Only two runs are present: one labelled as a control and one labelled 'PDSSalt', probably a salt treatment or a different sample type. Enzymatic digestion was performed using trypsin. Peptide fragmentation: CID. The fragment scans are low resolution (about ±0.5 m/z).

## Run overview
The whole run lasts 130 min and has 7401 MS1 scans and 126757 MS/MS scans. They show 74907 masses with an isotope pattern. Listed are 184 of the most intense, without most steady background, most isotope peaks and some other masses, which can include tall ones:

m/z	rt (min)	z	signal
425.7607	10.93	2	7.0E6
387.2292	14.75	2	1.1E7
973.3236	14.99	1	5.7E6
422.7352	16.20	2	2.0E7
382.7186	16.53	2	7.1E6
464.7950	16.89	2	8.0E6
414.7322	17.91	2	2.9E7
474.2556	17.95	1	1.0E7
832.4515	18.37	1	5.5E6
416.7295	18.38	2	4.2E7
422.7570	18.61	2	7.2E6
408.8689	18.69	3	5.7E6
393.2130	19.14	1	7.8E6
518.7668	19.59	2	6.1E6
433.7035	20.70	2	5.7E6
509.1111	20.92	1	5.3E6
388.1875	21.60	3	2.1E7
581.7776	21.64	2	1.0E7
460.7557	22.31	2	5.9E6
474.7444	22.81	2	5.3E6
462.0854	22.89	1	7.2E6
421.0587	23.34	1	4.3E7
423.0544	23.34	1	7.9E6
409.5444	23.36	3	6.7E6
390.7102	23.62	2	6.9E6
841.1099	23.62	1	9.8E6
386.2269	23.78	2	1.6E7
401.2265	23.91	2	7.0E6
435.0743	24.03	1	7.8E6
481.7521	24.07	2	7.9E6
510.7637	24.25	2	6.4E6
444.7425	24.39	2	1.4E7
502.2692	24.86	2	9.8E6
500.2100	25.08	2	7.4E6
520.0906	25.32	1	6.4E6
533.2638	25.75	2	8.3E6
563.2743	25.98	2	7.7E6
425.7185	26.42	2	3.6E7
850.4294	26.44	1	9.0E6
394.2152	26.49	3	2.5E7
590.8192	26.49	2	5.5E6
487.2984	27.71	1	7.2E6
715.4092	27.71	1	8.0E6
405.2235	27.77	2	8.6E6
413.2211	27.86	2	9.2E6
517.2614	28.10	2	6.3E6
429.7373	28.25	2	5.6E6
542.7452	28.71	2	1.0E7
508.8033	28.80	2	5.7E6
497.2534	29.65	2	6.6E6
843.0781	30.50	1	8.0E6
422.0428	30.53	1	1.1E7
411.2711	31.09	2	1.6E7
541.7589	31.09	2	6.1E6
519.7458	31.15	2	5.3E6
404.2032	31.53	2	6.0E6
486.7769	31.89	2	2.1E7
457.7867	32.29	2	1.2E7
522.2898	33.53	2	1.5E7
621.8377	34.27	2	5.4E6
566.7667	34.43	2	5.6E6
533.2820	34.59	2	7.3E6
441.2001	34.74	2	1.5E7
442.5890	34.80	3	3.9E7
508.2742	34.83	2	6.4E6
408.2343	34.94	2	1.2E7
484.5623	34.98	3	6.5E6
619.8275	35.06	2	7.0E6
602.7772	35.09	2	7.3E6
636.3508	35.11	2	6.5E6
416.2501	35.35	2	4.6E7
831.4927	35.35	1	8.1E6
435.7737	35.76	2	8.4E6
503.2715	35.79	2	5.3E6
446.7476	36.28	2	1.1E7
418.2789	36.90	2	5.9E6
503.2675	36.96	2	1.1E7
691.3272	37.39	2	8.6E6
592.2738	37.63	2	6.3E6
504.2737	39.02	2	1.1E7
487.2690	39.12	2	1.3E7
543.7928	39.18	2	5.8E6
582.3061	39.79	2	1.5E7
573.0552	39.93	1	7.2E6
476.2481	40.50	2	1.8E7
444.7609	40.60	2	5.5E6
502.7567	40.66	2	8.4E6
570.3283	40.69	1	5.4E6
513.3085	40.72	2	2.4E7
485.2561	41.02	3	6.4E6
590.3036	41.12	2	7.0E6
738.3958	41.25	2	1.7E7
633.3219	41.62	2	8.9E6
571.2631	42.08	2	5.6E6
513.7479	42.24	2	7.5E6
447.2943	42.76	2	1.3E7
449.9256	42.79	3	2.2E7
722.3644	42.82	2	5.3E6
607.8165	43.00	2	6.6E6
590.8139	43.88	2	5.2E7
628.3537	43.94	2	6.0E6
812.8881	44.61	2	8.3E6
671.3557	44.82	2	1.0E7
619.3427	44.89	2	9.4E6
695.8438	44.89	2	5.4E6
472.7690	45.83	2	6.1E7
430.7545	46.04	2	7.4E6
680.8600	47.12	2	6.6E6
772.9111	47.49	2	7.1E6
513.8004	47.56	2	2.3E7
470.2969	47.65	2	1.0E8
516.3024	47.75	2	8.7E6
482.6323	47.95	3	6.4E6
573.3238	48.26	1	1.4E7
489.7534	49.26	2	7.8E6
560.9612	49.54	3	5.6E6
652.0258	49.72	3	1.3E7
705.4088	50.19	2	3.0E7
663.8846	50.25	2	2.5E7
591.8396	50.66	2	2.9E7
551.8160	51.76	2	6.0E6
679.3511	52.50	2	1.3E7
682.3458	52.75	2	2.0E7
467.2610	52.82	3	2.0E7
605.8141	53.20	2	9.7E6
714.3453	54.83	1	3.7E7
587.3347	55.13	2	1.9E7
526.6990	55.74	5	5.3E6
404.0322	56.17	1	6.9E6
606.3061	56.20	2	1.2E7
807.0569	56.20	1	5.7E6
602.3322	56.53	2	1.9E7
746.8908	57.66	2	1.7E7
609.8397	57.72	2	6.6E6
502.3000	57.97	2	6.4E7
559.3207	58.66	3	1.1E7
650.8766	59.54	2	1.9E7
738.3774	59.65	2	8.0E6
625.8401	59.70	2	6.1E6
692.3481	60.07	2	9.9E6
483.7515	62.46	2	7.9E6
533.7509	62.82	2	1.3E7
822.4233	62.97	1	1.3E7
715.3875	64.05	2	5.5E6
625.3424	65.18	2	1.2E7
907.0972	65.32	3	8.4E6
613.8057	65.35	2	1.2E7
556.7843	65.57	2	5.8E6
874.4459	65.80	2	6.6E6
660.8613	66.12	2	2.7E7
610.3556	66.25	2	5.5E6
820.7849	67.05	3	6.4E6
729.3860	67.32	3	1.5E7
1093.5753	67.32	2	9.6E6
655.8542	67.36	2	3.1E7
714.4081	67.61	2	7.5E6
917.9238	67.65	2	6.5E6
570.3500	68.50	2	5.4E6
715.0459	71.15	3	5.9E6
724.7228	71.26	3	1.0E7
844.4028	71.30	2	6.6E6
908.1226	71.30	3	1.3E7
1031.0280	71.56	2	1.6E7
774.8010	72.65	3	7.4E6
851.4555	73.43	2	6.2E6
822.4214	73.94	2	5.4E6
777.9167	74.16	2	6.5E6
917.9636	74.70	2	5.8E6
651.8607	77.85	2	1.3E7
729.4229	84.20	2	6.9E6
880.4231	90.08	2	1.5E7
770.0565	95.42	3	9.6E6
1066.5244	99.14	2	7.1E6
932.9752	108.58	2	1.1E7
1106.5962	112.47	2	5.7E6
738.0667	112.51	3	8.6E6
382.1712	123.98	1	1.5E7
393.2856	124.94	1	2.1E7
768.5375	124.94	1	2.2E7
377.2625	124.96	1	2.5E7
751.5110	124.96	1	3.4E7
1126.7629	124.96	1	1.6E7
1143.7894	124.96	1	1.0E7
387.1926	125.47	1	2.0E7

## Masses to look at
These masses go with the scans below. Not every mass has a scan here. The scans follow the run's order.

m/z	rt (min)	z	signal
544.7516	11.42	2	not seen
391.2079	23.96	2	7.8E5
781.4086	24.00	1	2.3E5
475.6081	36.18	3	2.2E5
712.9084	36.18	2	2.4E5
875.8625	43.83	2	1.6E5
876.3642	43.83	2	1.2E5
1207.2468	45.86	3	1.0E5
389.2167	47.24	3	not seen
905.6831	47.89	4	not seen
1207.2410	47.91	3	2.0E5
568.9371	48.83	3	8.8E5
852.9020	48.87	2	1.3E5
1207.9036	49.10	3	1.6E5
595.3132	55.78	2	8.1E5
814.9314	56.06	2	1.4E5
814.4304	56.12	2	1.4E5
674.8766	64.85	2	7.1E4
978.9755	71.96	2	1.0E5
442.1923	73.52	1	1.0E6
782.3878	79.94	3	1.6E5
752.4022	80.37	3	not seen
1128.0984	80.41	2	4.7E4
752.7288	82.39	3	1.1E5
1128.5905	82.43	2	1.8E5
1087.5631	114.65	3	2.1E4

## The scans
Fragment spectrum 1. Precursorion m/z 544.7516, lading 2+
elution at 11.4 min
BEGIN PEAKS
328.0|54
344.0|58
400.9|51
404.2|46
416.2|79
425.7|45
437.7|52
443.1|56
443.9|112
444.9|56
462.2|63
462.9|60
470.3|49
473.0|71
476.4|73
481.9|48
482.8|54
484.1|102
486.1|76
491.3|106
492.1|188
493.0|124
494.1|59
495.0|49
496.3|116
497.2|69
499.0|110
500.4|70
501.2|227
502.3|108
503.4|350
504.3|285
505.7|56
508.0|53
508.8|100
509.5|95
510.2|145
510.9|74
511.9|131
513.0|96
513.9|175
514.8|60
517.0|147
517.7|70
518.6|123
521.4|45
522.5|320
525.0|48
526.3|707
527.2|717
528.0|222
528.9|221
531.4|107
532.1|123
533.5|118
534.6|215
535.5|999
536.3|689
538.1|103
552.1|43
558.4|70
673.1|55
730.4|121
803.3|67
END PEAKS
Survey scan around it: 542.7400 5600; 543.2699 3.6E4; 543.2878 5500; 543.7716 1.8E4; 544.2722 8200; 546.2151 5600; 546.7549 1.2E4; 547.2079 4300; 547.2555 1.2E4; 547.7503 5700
Annotation: y5 (527.2), y10^2 (501.2), b5 (491.3), b8 (730.4), prec-18^2 (535.5)
Possible peptides:
1. SSSNDAPASPR (prob. 90%)

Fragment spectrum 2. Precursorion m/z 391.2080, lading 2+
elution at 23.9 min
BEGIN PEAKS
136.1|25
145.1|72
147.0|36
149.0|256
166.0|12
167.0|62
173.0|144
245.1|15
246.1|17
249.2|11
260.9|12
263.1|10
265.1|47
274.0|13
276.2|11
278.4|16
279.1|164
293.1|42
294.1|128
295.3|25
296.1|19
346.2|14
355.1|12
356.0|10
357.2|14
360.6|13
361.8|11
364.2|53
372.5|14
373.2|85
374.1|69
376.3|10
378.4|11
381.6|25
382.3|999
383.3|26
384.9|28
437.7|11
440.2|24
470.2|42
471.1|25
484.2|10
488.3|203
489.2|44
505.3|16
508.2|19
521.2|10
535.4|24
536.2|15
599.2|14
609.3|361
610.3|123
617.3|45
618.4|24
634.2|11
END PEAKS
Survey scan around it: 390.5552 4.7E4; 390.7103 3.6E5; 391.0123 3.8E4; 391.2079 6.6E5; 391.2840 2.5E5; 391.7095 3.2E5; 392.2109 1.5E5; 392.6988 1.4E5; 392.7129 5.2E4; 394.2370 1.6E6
Annotation: y1 (147.0), y2 (294.1), y5 (609.3), b2 (173.0), b4 (373.2), b5 (488.3), b5-18 (470.2), b6-18 (617.3), a2 (145.1), prec-18^2 (382.3), b5 isotope (489.2), y5 isotope (610.3)
Possible peptides:
1. TATVDFK (prob. 95%)

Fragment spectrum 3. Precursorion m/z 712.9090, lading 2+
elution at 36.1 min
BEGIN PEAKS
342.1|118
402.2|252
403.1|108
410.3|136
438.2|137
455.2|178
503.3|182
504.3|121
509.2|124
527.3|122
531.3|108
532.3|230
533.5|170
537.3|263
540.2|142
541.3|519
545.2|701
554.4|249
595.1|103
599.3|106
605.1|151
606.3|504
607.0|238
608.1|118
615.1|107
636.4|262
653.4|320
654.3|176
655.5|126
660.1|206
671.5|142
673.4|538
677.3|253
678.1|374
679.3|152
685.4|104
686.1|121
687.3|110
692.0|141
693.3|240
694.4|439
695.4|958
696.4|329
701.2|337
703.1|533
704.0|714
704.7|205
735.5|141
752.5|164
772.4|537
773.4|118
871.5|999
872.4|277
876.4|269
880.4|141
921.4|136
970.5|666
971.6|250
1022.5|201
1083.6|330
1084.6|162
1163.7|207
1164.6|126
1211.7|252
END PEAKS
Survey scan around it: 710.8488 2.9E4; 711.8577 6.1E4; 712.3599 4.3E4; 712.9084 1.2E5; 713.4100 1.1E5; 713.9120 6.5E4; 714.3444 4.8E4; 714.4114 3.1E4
Annotation: y5 (545.2), y6 (673.4), y7 (772.4), y8 (871.5), y9 (970.5), y10 (1083.6), y12 (1211.7), y12^2 (606.3), b4 (342.1), b5 (455.2), b6 (554.4), b7 (653.4), b8 (752.5), b12 (1163.7), b5-17 (438.2), b6-17 (537.3), b7-17 (636.4), b8-17 (735.5), prec-18^2 (704.0), b7 isotope (654.3), y7 isotope (773.4), y8 isotope (872.4), y9 isotope (971.6), y10 isotope (1084.6), b12 isotope (1164.6)
Possible peptides:
1. NVGALVVVKPGEDK (prob. 99%)

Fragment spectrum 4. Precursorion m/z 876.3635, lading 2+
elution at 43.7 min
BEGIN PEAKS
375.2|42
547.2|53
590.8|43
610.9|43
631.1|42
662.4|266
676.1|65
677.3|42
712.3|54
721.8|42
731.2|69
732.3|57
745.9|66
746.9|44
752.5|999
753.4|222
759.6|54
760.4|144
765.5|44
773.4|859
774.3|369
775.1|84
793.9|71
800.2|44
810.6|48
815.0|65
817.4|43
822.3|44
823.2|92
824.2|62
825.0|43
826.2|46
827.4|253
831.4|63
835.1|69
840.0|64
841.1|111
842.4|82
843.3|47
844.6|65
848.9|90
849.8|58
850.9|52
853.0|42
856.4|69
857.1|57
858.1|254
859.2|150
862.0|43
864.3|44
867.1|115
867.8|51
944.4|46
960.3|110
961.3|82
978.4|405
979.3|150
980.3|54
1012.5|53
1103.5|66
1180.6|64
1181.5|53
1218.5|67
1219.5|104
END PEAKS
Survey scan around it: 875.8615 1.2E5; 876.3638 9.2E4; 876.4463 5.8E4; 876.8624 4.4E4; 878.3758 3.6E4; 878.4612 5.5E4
Annotation: y3 (375.2), y5 (547.2), y7 (773.4), y10 (1103.5), y11 (1218.5), y14^2 (752.5), b9 (978.4), b9-18 (960.3), prec-18^2 (867.1), y7 isotope (774.3), b9-18 isotope (961.3), b9 isotope (979.3)
Possible peptides:
1. C[Carbamidomethyl]SPGMDC[Carbamidomethyl]AVPEGDSLR selected as M+1 (prob. 90%)

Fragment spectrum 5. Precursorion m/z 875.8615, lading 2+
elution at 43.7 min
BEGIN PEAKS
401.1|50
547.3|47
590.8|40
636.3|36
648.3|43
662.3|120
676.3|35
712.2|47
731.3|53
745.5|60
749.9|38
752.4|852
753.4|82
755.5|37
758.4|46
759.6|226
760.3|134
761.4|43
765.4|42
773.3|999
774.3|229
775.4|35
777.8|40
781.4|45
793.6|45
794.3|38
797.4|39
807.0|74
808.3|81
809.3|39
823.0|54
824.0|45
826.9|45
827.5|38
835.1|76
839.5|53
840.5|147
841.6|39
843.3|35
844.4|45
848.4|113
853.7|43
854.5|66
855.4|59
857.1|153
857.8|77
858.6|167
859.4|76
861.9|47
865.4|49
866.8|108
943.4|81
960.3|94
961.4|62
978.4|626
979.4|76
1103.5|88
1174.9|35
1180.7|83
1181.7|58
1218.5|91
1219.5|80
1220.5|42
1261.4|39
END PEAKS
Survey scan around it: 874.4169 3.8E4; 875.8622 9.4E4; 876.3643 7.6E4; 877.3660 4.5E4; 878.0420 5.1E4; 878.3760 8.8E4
Annotation: y5 (547.3), y6 (676.3), y7 (773.3), y9 (943.4), y10 (1103.5), y11 (1218.5), y14^2 (752.4), b7 (808.3), b9 (978.4), b12 (1261.4), y8-18 (854.5), b9-18 (960.3), prec-18^2 (866.8), y7 isotope (774.3), b7 isotope (809.3), b9-18 isotope (961.4), b9 isotope (979.4), y11 isotope (1219.5)
Possible peptides:
1. C[Carbamidomethyl]SPGMDC[Carbamidomethyl]AVPEGDSLR (prob. 99%)

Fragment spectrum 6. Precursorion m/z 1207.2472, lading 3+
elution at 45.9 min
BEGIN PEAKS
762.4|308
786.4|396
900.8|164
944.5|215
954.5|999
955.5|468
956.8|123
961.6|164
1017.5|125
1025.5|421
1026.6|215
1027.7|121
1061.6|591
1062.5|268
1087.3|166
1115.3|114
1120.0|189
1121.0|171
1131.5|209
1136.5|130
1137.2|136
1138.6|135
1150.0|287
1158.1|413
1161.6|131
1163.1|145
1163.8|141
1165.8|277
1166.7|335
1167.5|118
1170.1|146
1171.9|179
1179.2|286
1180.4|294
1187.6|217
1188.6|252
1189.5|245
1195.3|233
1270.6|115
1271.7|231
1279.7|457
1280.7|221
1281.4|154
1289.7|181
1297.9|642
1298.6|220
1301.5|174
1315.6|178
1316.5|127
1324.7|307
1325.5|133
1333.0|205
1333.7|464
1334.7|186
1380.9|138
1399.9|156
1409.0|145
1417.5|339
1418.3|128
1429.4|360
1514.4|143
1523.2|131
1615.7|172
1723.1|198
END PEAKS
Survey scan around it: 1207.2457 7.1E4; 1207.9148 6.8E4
Annotation: y7 (786.4), y9 (954.5), y10 (1025.5), y13 (1298.6), y22^2 (1087.3), y24^2 (1166.7), y26^2 (1279.7), y29^2 (1429.4), b7 (762.4), b10 (1061.6), b20^2 (1017.5), b26^2 (1297.9), b27^2 (1333.0), b29^2 (1417.5), b12-17 or y26-18^2 (1270.6), b35^2 or y35-18^2 (1723.1), y9 isotope (955.5), y10 isotope (1026.6), b10 isotope (1062.5)
Possible peptides:
1. RPPNPTVVAEPEGTTNGTTNGDDSGEAPAPLTTAQR selected as M+1 (prob. 85%)
2. anything else (prob. 15%)

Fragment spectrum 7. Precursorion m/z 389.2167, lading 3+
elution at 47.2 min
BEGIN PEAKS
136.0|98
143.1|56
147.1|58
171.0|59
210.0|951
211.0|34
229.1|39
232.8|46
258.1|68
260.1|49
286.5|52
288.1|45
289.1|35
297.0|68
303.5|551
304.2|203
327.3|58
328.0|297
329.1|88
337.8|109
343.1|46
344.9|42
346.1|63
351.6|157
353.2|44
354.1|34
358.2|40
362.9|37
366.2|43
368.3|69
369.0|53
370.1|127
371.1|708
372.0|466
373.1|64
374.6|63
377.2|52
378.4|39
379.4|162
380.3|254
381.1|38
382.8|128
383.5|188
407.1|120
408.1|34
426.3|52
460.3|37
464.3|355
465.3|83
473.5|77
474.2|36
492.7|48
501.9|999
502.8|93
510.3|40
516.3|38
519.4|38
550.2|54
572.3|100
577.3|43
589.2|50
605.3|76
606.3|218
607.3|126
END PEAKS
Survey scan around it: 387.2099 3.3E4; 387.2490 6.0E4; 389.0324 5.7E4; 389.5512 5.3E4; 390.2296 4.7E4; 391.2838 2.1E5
Annotation: y1 (147.1), y2 (260.1), y3 (407.1), y4 (464.3), y5 (577.3), y9^2 (501.9), b3 (377.2), b6^2 (351.6), b7^2 (380.3), y6-18^2 (337.8), prec-18^3 (383.5), imm. Y (136.0), y3 isotope (408.1), y4 isotope (465.3)
Possible peptides:
1. YGRPDLGFLK (prob. 99%)

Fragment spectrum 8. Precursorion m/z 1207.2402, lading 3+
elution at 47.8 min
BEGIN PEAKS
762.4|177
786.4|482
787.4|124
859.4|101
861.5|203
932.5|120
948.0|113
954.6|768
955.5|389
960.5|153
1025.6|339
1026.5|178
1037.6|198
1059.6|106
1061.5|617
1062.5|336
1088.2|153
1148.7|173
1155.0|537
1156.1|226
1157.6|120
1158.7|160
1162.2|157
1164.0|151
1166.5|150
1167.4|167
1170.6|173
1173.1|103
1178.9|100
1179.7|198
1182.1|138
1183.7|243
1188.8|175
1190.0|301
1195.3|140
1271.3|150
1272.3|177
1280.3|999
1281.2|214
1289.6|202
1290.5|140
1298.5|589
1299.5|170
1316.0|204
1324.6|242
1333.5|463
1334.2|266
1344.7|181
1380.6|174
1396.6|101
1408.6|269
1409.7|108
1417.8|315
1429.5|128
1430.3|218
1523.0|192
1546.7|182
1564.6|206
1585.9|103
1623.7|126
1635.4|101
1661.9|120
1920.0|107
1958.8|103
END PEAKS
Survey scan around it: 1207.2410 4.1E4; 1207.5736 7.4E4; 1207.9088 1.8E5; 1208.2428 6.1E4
Annotation: y7 (786.4), y9 (954.6), y10 (1025.6), y16 (1585.9), y22^2 (1088.2), y24^2 (1167.4), y26^2 (1280.3), y28^2 (1380.6), y29^2 (1429.5), y33^2 (1635.4), b7 (762.4), b8 (861.5), b9 (932.5), b10 (1061.5), b11 (1158.7), b15 (1546.7), b17^2 (859.4), b19 (1920.0), b19^2 (960.5), b27^2 (1333.5), b29^2 (1417.8), b31^2 (1523.0), b33^2 (1623.7), y14-17 (1396.6), b27-18^2 (1324.6), b29-18^2 (1408.6), y21^2 or b21-18^2 (1037.6), y13 or b26^2 (1298.5), b13 or y27^2 (1344.7), y7 isotope (787.4), y9 isotope (955.5), y10 isotope (1026.5), b10 isotope (1062.5)
Possible peptides:
1. RPPNPTVVAEPEGTTNGTTN[Deamidated]GDDSGEAPAPLTTAQR (prob. 80%)
2. RPPNPTVVAEPEGTTN[Deamidated]GTTNGDDSGEAPAPLTTAQR (prob. 10%)

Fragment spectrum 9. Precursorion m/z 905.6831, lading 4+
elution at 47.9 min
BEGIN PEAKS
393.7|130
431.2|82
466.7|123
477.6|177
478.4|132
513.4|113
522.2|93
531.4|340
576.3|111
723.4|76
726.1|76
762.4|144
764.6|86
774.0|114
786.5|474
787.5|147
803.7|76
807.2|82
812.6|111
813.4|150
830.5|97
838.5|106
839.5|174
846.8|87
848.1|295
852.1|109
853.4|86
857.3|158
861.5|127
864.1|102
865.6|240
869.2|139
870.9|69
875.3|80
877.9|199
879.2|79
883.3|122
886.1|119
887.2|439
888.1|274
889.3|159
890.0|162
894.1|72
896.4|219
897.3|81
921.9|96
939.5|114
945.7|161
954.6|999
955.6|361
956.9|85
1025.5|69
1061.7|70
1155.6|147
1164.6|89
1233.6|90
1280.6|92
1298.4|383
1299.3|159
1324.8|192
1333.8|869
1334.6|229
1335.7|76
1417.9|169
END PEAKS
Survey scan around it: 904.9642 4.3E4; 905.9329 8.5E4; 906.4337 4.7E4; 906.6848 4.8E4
Annotation: y5 (576.3), y7 (786.5), y7^2 (393.7), y8 (857.3), y9 (954.6), y10 (1025.5), y10^2 (513.4), b7 (762.4), b8 (861.5), b8^2 (431.2), b9^2 (466.7), b10 (1061.7), b10^2 (531.4), b14^2 (723.4), b15^2 (774.0), b25^2 (1233.6), b27^2 (1333.8), b29^2 (1417.9), b27-18^2 (1324.8), y13 or b26^2 (1298.4), y7 isotope (787.5), y9 isotope (955.6)
Possible peptides:
1. RPPNPTVVAEPEGTTNGTTN[Deamidated]GDDSGEAPAPLTTAQR (prob. 45%)
2. RPPNPTVVAEPEGTTN[Deamidated]GTTNGDDSGEAPAPLTTAQR (prob. 35%)
3. anything else (prob. 20%)

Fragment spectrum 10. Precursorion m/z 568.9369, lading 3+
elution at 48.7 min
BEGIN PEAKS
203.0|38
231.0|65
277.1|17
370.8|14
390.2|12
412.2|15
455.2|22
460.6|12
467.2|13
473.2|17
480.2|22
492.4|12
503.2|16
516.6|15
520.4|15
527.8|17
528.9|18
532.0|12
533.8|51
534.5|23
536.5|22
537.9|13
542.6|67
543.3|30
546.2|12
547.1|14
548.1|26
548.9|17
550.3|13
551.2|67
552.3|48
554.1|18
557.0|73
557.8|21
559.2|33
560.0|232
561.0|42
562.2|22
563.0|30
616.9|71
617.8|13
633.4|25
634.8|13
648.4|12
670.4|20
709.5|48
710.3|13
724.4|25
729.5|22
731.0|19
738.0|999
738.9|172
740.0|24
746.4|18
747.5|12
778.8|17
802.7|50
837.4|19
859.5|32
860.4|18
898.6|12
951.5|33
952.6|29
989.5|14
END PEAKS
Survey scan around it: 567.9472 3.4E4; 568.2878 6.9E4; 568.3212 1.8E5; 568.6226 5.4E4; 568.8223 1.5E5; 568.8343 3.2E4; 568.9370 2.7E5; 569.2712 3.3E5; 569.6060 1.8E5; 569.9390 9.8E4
Annotation: y4 (480.2), y10^2 (616.9), y12^2 (709.5), y13^2 (738.0), y14^2 (802.7), b2 (231.0), b5-18 (455.2), a2 (203.0)
Possible peptides:
1. TEGGQEYAEFLHAPR (prob. 99%)

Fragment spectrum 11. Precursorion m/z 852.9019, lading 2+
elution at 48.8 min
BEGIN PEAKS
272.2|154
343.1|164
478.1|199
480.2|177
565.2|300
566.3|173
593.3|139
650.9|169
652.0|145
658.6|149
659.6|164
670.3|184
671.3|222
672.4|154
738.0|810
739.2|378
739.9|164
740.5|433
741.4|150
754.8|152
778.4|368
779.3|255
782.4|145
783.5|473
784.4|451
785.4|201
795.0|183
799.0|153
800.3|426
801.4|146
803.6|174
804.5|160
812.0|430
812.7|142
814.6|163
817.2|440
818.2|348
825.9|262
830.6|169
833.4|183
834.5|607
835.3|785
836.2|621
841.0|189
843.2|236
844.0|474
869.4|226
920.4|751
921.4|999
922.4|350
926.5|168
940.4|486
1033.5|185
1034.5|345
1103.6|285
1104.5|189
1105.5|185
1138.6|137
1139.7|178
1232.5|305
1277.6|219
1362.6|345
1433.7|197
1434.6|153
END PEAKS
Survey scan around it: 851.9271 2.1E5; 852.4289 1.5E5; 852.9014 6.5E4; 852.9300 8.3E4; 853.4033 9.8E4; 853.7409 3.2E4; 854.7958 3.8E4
Annotation: y2 (272.2), y3 (343.1), y4 (480.2), y5 (593.3), y6 (740.5), y7 (869.4), y8 (940.4), y9 (1103.6), y10 (1232.5), y13^2 (738.0), b12 (1362.6), b13 (1433.7), prec-18^2 (844.0), y6 isotope (741.4), y9 isotope (1104.5), b13 isotope (1434.6)
Possible peptides:
1. TEGGQEYAEFLHAPR (prob. 99%)

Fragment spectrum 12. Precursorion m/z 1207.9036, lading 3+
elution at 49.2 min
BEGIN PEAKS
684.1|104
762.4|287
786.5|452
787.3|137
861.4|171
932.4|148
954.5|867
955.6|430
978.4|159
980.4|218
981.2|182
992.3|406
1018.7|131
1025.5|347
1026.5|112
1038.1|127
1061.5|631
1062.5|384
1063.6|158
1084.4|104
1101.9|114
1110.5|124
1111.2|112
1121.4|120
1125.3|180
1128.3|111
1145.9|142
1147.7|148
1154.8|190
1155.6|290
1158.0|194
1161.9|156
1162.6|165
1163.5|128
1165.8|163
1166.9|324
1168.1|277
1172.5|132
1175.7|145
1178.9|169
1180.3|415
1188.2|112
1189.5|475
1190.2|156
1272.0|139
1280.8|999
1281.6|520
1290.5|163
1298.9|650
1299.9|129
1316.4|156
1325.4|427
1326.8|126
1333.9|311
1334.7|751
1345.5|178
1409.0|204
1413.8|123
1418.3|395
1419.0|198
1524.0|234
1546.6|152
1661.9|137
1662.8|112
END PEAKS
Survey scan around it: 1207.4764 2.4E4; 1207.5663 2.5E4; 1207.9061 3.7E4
Annotation: y7 (786.5), y9 (954.5), y10 (1025.5), y14 (1413.8), y20^2 (980.4), y24^2 (1166.9), b7 (762.4), b8 (861.4), b9 (932.4), b10 (1061.5), b15 (1546.6), b23^2 (1161.9), b27^2 (1333.9), y7 isotope (787.3), y9 isotope (955.6), y10 isotope (1026.5), b10 isotope (1062.5)
Possible peptides:
1. RPPNPTVVAEPEGTTNGTTN[Deamidated]GDDSGEAPAPLTTAQR selected as M+2 (prob. 55%)
2. RPPNPTVVAEPEGTTN[Deamidated]GTTNGDDSGEAPAPLTTAQR selected as M+2 (prob. 35%)

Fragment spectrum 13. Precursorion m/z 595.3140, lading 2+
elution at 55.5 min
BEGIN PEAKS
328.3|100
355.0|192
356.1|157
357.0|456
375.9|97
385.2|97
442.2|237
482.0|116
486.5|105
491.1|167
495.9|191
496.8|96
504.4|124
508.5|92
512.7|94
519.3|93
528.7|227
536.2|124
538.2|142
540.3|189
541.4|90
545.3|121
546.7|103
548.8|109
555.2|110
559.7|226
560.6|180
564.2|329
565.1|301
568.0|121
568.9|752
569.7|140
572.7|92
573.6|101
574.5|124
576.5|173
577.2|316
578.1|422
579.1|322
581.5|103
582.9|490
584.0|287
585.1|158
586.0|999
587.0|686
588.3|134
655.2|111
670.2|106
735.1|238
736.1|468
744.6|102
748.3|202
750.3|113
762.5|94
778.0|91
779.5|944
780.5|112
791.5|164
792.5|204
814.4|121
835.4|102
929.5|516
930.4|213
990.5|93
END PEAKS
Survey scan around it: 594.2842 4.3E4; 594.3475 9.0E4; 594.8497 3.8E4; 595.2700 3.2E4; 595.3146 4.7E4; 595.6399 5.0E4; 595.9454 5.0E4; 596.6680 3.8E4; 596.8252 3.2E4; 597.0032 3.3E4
Annotation: y3 (385.2), y4 (442.2), y5 (555.2), y6 (670.2), y8 (814.4), y9 (929.5), b7 (748.3), prec-18^2 (586.0), y9 isotope (930.4)
Possible peptides:
1. LFDGSDIGPIR (prob. 99%)

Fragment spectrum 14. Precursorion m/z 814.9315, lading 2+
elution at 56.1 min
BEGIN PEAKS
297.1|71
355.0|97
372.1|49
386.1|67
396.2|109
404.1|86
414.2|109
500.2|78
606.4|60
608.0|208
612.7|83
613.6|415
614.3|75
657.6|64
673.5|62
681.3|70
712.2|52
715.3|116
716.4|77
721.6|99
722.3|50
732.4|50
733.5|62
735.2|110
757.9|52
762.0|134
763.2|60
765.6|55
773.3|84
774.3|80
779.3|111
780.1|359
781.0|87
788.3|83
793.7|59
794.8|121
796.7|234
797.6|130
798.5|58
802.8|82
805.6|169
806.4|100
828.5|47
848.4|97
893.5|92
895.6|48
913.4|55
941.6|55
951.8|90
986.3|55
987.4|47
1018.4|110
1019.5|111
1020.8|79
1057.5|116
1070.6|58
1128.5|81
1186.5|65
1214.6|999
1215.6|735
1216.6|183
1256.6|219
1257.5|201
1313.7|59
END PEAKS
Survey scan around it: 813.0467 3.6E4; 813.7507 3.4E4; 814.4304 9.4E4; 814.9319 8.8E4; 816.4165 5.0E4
Annotation: y7 (735.2), y8 (848.4), y10 (1018.4), y12 (1214.6), y12^2 (608.0), y13 (1313.7), y15^2 (721.6), b5 (414.2), b10 (893.5), y16-18^2 (762.0), b4-18 (297.1), b5-18 (396.2), prec-18^2 (805.6), y12 isotope (1215.6)
Possible peptides:
1. SVGAVPVGILGEDEGTK selected as M+1 (prob. 75%)
2. anything else (prob. 25%)

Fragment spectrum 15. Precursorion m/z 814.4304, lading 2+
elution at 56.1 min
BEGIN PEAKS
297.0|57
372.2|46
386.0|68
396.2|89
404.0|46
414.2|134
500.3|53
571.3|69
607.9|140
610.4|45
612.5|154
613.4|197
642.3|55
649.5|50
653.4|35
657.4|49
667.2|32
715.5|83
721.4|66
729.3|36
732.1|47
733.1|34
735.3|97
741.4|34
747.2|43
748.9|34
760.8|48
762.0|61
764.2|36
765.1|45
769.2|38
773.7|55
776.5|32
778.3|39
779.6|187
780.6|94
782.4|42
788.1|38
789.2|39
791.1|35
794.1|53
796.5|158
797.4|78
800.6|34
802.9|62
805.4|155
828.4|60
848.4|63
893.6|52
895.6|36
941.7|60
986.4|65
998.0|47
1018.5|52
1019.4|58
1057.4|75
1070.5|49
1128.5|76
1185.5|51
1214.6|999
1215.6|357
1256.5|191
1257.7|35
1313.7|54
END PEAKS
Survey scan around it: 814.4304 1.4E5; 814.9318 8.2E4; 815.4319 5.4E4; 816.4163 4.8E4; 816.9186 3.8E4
Annotation: y7 (735.3), y8 (848.4), y10 (1018.5), y12 (1214.6), y12^2 (607.9), y13 (1313.7), y13^2 (657.4), y15^2 (721.4), b5 (414.2), b7 (610.4), b10 (893.6), b5-18 (396.2), prec-18^2 (805.4), y12 isotope (1215.6)
Possible peptides:
1. SVGAVPVGILGEDEGTK (prob. 90%)

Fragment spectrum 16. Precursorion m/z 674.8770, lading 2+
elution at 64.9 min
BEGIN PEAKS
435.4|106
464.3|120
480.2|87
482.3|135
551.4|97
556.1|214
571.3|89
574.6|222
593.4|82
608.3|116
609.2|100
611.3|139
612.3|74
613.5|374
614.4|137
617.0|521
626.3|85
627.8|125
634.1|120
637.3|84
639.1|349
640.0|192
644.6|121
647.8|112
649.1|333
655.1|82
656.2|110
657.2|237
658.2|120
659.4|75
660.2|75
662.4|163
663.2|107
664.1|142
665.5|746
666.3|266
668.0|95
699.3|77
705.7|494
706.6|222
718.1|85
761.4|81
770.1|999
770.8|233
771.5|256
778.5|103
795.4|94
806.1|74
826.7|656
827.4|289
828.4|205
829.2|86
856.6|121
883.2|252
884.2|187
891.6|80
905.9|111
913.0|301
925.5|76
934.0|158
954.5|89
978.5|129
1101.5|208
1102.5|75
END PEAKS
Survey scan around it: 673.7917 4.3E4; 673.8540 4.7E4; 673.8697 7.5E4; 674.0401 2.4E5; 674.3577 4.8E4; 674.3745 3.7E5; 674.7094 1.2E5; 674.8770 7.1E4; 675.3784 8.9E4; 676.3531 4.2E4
Annotation: y6 (608.3), y7 (665.5), y8 (778.5), y9 (891.6), b6 (571.3), b10 (925.5), y7 isotope (666.3)
Possible peptides:
1. ASDAILLGAIGGYK (prob. 90%)

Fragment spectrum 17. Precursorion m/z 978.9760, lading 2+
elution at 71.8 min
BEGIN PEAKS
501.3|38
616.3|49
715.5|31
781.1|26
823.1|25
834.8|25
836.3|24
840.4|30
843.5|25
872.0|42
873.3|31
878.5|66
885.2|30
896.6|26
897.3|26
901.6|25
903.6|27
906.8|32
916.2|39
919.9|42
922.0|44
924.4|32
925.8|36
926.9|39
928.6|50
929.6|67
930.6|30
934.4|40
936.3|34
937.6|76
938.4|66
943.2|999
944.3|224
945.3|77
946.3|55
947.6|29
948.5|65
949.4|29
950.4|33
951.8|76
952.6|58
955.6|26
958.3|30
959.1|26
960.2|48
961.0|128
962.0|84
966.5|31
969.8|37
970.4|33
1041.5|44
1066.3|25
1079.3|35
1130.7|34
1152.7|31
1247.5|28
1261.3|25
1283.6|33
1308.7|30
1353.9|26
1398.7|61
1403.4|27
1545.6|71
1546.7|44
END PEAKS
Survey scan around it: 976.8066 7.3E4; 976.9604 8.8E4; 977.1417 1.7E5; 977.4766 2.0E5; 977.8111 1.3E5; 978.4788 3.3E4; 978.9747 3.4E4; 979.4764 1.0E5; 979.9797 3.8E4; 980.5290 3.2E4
Annotation: y4 (501.3), y5 (616.3), y6 (715.5), y7 (878.5), y8 (1041.5), y10 (1283.6), y11 (1398.7), y12 (1545.6), y12 isotope (1546.7)
Possible peptides:
1. TPNVFDNQYYVDLVNR (prob. 90%)

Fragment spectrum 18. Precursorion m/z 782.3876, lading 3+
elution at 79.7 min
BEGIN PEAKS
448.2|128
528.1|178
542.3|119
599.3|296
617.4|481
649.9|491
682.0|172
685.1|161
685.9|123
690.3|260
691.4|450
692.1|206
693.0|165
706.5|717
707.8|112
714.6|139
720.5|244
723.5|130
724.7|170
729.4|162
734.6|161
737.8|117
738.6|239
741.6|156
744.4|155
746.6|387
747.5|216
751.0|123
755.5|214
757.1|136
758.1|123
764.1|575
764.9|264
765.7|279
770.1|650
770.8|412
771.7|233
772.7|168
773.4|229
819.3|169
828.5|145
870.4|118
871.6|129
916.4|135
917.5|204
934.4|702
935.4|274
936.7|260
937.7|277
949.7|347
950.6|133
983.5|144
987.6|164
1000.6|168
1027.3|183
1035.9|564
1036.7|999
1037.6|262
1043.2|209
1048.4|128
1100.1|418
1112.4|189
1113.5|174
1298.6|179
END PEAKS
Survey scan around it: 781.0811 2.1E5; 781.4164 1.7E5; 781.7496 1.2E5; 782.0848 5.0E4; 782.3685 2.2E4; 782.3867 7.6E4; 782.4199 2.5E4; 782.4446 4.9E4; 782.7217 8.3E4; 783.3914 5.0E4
Annotation: y4 (448.2), y6 (690.3), y7 (819.3), y8 (934.4), y10^2 (617.4), y11^2 (682.0), y12^2 (738.6), b5 (542.3), b8 (870.4), b9 (983.5), b10 (1112.4), b11 (1298.6), b11^2 (649.9), b13^2 (764.1), b14^2 (828.5), b16^2 (949.7), b18^2 (1035.9), b19^2 (1100.1), y8-18 (916.4), b12^2 or y18^3 (706.5), y8 isotope (935.4)
Possible peptides:
1. VEEALKEALEWLDENQTAEK (prob. 99%)

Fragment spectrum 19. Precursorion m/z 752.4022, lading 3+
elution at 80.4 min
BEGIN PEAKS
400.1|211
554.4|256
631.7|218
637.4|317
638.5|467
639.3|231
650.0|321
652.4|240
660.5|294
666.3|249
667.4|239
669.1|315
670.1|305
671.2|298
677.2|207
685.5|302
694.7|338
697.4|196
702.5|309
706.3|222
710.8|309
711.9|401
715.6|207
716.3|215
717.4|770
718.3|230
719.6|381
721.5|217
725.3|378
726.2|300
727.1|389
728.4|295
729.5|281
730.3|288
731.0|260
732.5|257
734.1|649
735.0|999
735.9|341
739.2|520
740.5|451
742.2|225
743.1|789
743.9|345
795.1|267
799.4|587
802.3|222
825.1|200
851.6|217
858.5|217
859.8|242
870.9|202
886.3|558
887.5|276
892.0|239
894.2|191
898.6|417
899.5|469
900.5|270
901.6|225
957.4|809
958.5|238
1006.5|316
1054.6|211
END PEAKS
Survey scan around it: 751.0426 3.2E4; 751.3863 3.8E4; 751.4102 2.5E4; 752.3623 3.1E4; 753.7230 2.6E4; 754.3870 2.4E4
Annotation: y6 (702.5), y7 (799.4), y7^2 (400.1), y8 (886.3), y9 (957.4), y12^2 (666.3), y13^2 (694.7), y14^2 (730.3), y17^2 (851.6), b5 (554.4), b7 (725.3), b13^2 (650.0), b14^2 (685.5), b18^2 (899.5), b20^2 (1006.5), y9 isotope (958.5)
Possible peptides:
1. LDILVNGAAGNFLASPEDLTPK (prob. 90%)

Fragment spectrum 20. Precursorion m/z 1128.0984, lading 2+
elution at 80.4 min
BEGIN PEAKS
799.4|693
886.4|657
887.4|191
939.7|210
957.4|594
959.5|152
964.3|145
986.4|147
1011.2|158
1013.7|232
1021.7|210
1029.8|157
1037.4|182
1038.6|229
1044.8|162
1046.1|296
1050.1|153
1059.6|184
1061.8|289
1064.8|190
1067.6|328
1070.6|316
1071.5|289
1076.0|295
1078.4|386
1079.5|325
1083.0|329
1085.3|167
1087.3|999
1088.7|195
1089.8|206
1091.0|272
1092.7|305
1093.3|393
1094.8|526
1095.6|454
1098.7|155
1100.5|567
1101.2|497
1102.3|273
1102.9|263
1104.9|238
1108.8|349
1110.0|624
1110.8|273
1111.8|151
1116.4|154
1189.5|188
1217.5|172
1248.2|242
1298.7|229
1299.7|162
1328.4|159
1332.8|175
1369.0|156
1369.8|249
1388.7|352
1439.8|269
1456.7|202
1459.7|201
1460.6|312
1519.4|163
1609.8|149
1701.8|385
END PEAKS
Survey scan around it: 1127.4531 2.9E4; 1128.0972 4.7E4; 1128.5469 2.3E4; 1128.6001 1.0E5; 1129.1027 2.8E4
Same neutral mass as scan 19, in a different charge state and at about the same time. Shared peaks include scan 19's y7, y8 and y9.
Annotation: y7 (799.4), y8 (886.4), y9 (957.4), y10 (1070.6), y11 (1217.5), y13 (1388.7), y14 (1459.7), y17 (1701.8), b11 (1038.6), b13 (1298.7), b14 (1369.8), b15 (1456.7), b15-17 (1439.8), y8 isotope (887.4), b13 isotope (1299.7)
Possible peptides:
1. LDILVNGAAGNFLASPEDLTPK (prob. 90%)

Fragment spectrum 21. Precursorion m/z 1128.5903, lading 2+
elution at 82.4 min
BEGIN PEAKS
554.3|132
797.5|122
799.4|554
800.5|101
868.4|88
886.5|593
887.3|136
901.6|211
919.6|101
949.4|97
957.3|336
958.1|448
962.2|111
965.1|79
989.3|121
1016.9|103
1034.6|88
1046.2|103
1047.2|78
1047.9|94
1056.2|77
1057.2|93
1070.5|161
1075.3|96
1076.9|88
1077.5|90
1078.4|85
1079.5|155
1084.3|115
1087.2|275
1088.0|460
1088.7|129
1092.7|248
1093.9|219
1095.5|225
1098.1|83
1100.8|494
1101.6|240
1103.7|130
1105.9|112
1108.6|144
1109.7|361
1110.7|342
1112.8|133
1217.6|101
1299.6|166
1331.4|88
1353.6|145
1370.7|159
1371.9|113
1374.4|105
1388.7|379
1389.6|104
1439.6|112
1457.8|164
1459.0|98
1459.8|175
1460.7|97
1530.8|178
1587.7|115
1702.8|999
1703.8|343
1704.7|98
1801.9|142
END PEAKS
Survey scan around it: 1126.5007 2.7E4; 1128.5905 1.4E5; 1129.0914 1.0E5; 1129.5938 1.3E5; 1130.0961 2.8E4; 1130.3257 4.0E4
Relative to scan 19, the neutral mass is about 0.98 Da heavier. The peaks in common include that scan's b5, y7, y8 and y9.
Annotation: y7 (799.4), y8 (886.5), y9 (957.3), y10 (1070.5), y11 (1217.6), y13 (1388.7), y14 (1459.8), y15 (1530.8), y16 (1587.7), y17 (1702.8), y18 (1801.9), y18^2 (901.6), y19^2 (958.1), b5 (554.3), b8 (797.5), b9 (868.4), b13 (1299.6), b14 (1370.7), b15 (1457.8), b14-17 (1353.6), y7 isotope (800.5), y8 isotope (887.3), b14 isotope (1371.9), y13 isotope (1389.6), b15 isotope (1459.0), y14 isotope (1460.7), y17 isotope (1703.8)
Possible peptides:
1. LDILVN[Deamidated]GAAGNFLASPEDLTPK (prob. 99%)

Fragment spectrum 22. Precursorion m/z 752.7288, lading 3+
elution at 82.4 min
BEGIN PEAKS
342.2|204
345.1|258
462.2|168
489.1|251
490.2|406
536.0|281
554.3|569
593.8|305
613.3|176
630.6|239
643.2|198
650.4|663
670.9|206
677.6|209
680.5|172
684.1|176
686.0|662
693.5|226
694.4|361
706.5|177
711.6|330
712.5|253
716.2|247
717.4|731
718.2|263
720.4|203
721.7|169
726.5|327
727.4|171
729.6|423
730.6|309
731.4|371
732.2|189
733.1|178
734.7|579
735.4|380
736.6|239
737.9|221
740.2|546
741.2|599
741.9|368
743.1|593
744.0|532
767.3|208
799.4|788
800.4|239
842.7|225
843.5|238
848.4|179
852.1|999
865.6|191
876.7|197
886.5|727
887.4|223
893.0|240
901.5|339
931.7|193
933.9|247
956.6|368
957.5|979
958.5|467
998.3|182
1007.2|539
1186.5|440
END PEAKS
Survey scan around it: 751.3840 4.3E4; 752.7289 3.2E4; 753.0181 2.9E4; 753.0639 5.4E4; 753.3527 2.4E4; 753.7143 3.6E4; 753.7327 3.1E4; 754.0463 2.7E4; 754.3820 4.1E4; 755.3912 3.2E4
The same neutral mass as scan 21, in a different charge state and at about the same time. Recurring here: that scan's b5, y7, y8, y9 and y18^2.
Annotation: y3 (345.1), y7 (799.4), y8 (886.5), y9 (957.5), y10^2 (536.0), y17^2 (852.1), y18^2 (901.5), b3 (342.2), b5 (554.3), b7 (726.5), b12 (1186.5), b12^2 (593.8), b13^2 (650.4), b14^2 (686.0), b15^2 (729.6), b17^2 (842.7), b19^2 (956.6), b20^2 (1007.2), b15-18^2 (720.4), b7 isotope (727.4), y7 isotope (800.4), y8 isotope (887.4), y9 isotope (958.5)
Possible peptides:
1. LDILVN[Deamidated]GAAGNFLASPEDLTPK (prob. 90%)

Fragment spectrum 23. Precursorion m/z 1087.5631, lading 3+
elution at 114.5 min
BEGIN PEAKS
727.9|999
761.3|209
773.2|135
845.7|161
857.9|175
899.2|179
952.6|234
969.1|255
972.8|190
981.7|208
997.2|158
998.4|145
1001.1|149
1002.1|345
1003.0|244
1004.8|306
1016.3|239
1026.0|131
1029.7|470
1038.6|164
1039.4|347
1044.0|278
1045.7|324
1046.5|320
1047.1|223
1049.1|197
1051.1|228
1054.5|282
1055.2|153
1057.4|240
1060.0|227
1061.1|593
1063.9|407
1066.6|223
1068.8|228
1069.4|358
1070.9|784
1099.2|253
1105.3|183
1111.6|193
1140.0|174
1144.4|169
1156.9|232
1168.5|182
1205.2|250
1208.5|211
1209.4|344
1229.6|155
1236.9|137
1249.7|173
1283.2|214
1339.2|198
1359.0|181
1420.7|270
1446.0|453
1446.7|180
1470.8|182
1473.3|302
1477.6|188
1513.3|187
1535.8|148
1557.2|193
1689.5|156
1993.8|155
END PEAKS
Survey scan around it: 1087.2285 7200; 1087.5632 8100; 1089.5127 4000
Annotation: y10 (1029.7), y11 (1144.4), y13 (1420.7), y24^2 (1283.2), y27^2 (1446.0), b19^2 (1002.1), b23^2 (1208.5), b30^2 (1557.2)
Possible peptides:
1. NIAAPLDPSSFSDAIVQIYLDNAGDLELVAK selected as M+1 (prob. 60%)
2. anything else (prob. 40%)

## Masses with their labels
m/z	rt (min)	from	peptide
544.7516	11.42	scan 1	SSSNDAPASPR
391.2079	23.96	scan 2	TATVDFK
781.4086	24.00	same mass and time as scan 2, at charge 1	TATVDFK
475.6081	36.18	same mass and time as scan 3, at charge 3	NVGALVVVKPGEDK
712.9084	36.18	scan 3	NVGALVVVKPGEDK
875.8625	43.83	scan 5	C[Carbamidomethyl]SPGMDC[Carbamidomethyl]AVPEGDSLR
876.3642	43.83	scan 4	C[Carbamidomethyl]SPGMDC[Carbamidomethyl]AVPEGDSLR selected as M+1
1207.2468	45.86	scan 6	RPPNPTVVAEPEGTTNGTTNGDDSGEAPAPLTTAQR selected as M+1
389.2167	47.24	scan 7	YGRPDLGFLK
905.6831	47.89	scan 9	RPPNPTVVAEPEGTTNGTTN[Deamidated]GDDSGEAPAPLTTAQR (only a guess)
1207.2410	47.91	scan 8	RPPNPTVVAEPEGTTNGTTN[Deamidated]GDDSGEAPAPLTTAQR (site uncertain)
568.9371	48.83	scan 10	TEGGQEYAEFLHAPR
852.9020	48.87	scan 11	TEGGQEYAEFLHAPR
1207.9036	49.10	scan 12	RPPNPTVVAEPEGTTNGTTN[Deamidated]GDDSGEAPAPLTTAQR selected as M+2 (uncertain)
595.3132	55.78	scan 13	LFDGSDIGPIR
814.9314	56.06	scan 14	SVGAVPVGILGEDEGTK selected as M+1 (uncertain)
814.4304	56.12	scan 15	SVGAVPVGILGEDEGTK
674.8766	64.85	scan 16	ASDAILLGAIGGYK
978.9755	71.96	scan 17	TPNVFDNQYYVDLVNR
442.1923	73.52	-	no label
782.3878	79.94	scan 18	VEEALKEALEWLDENQTAEK
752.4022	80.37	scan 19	LDILVNGAAGNFLASPEDLTPK
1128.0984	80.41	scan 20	LDILVNGAAGNFLASPEDLTPK
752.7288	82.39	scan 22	LDILVN[Deamidated]GAAGNFLASPEDLTPK
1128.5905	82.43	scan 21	LDILVN[Deamidated]GAAGNFLASPEDLTPK
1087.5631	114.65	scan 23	NIAAPLDPSSFSDAIVQIYLDNAGDLELVAK selected as M+1 (uncertain)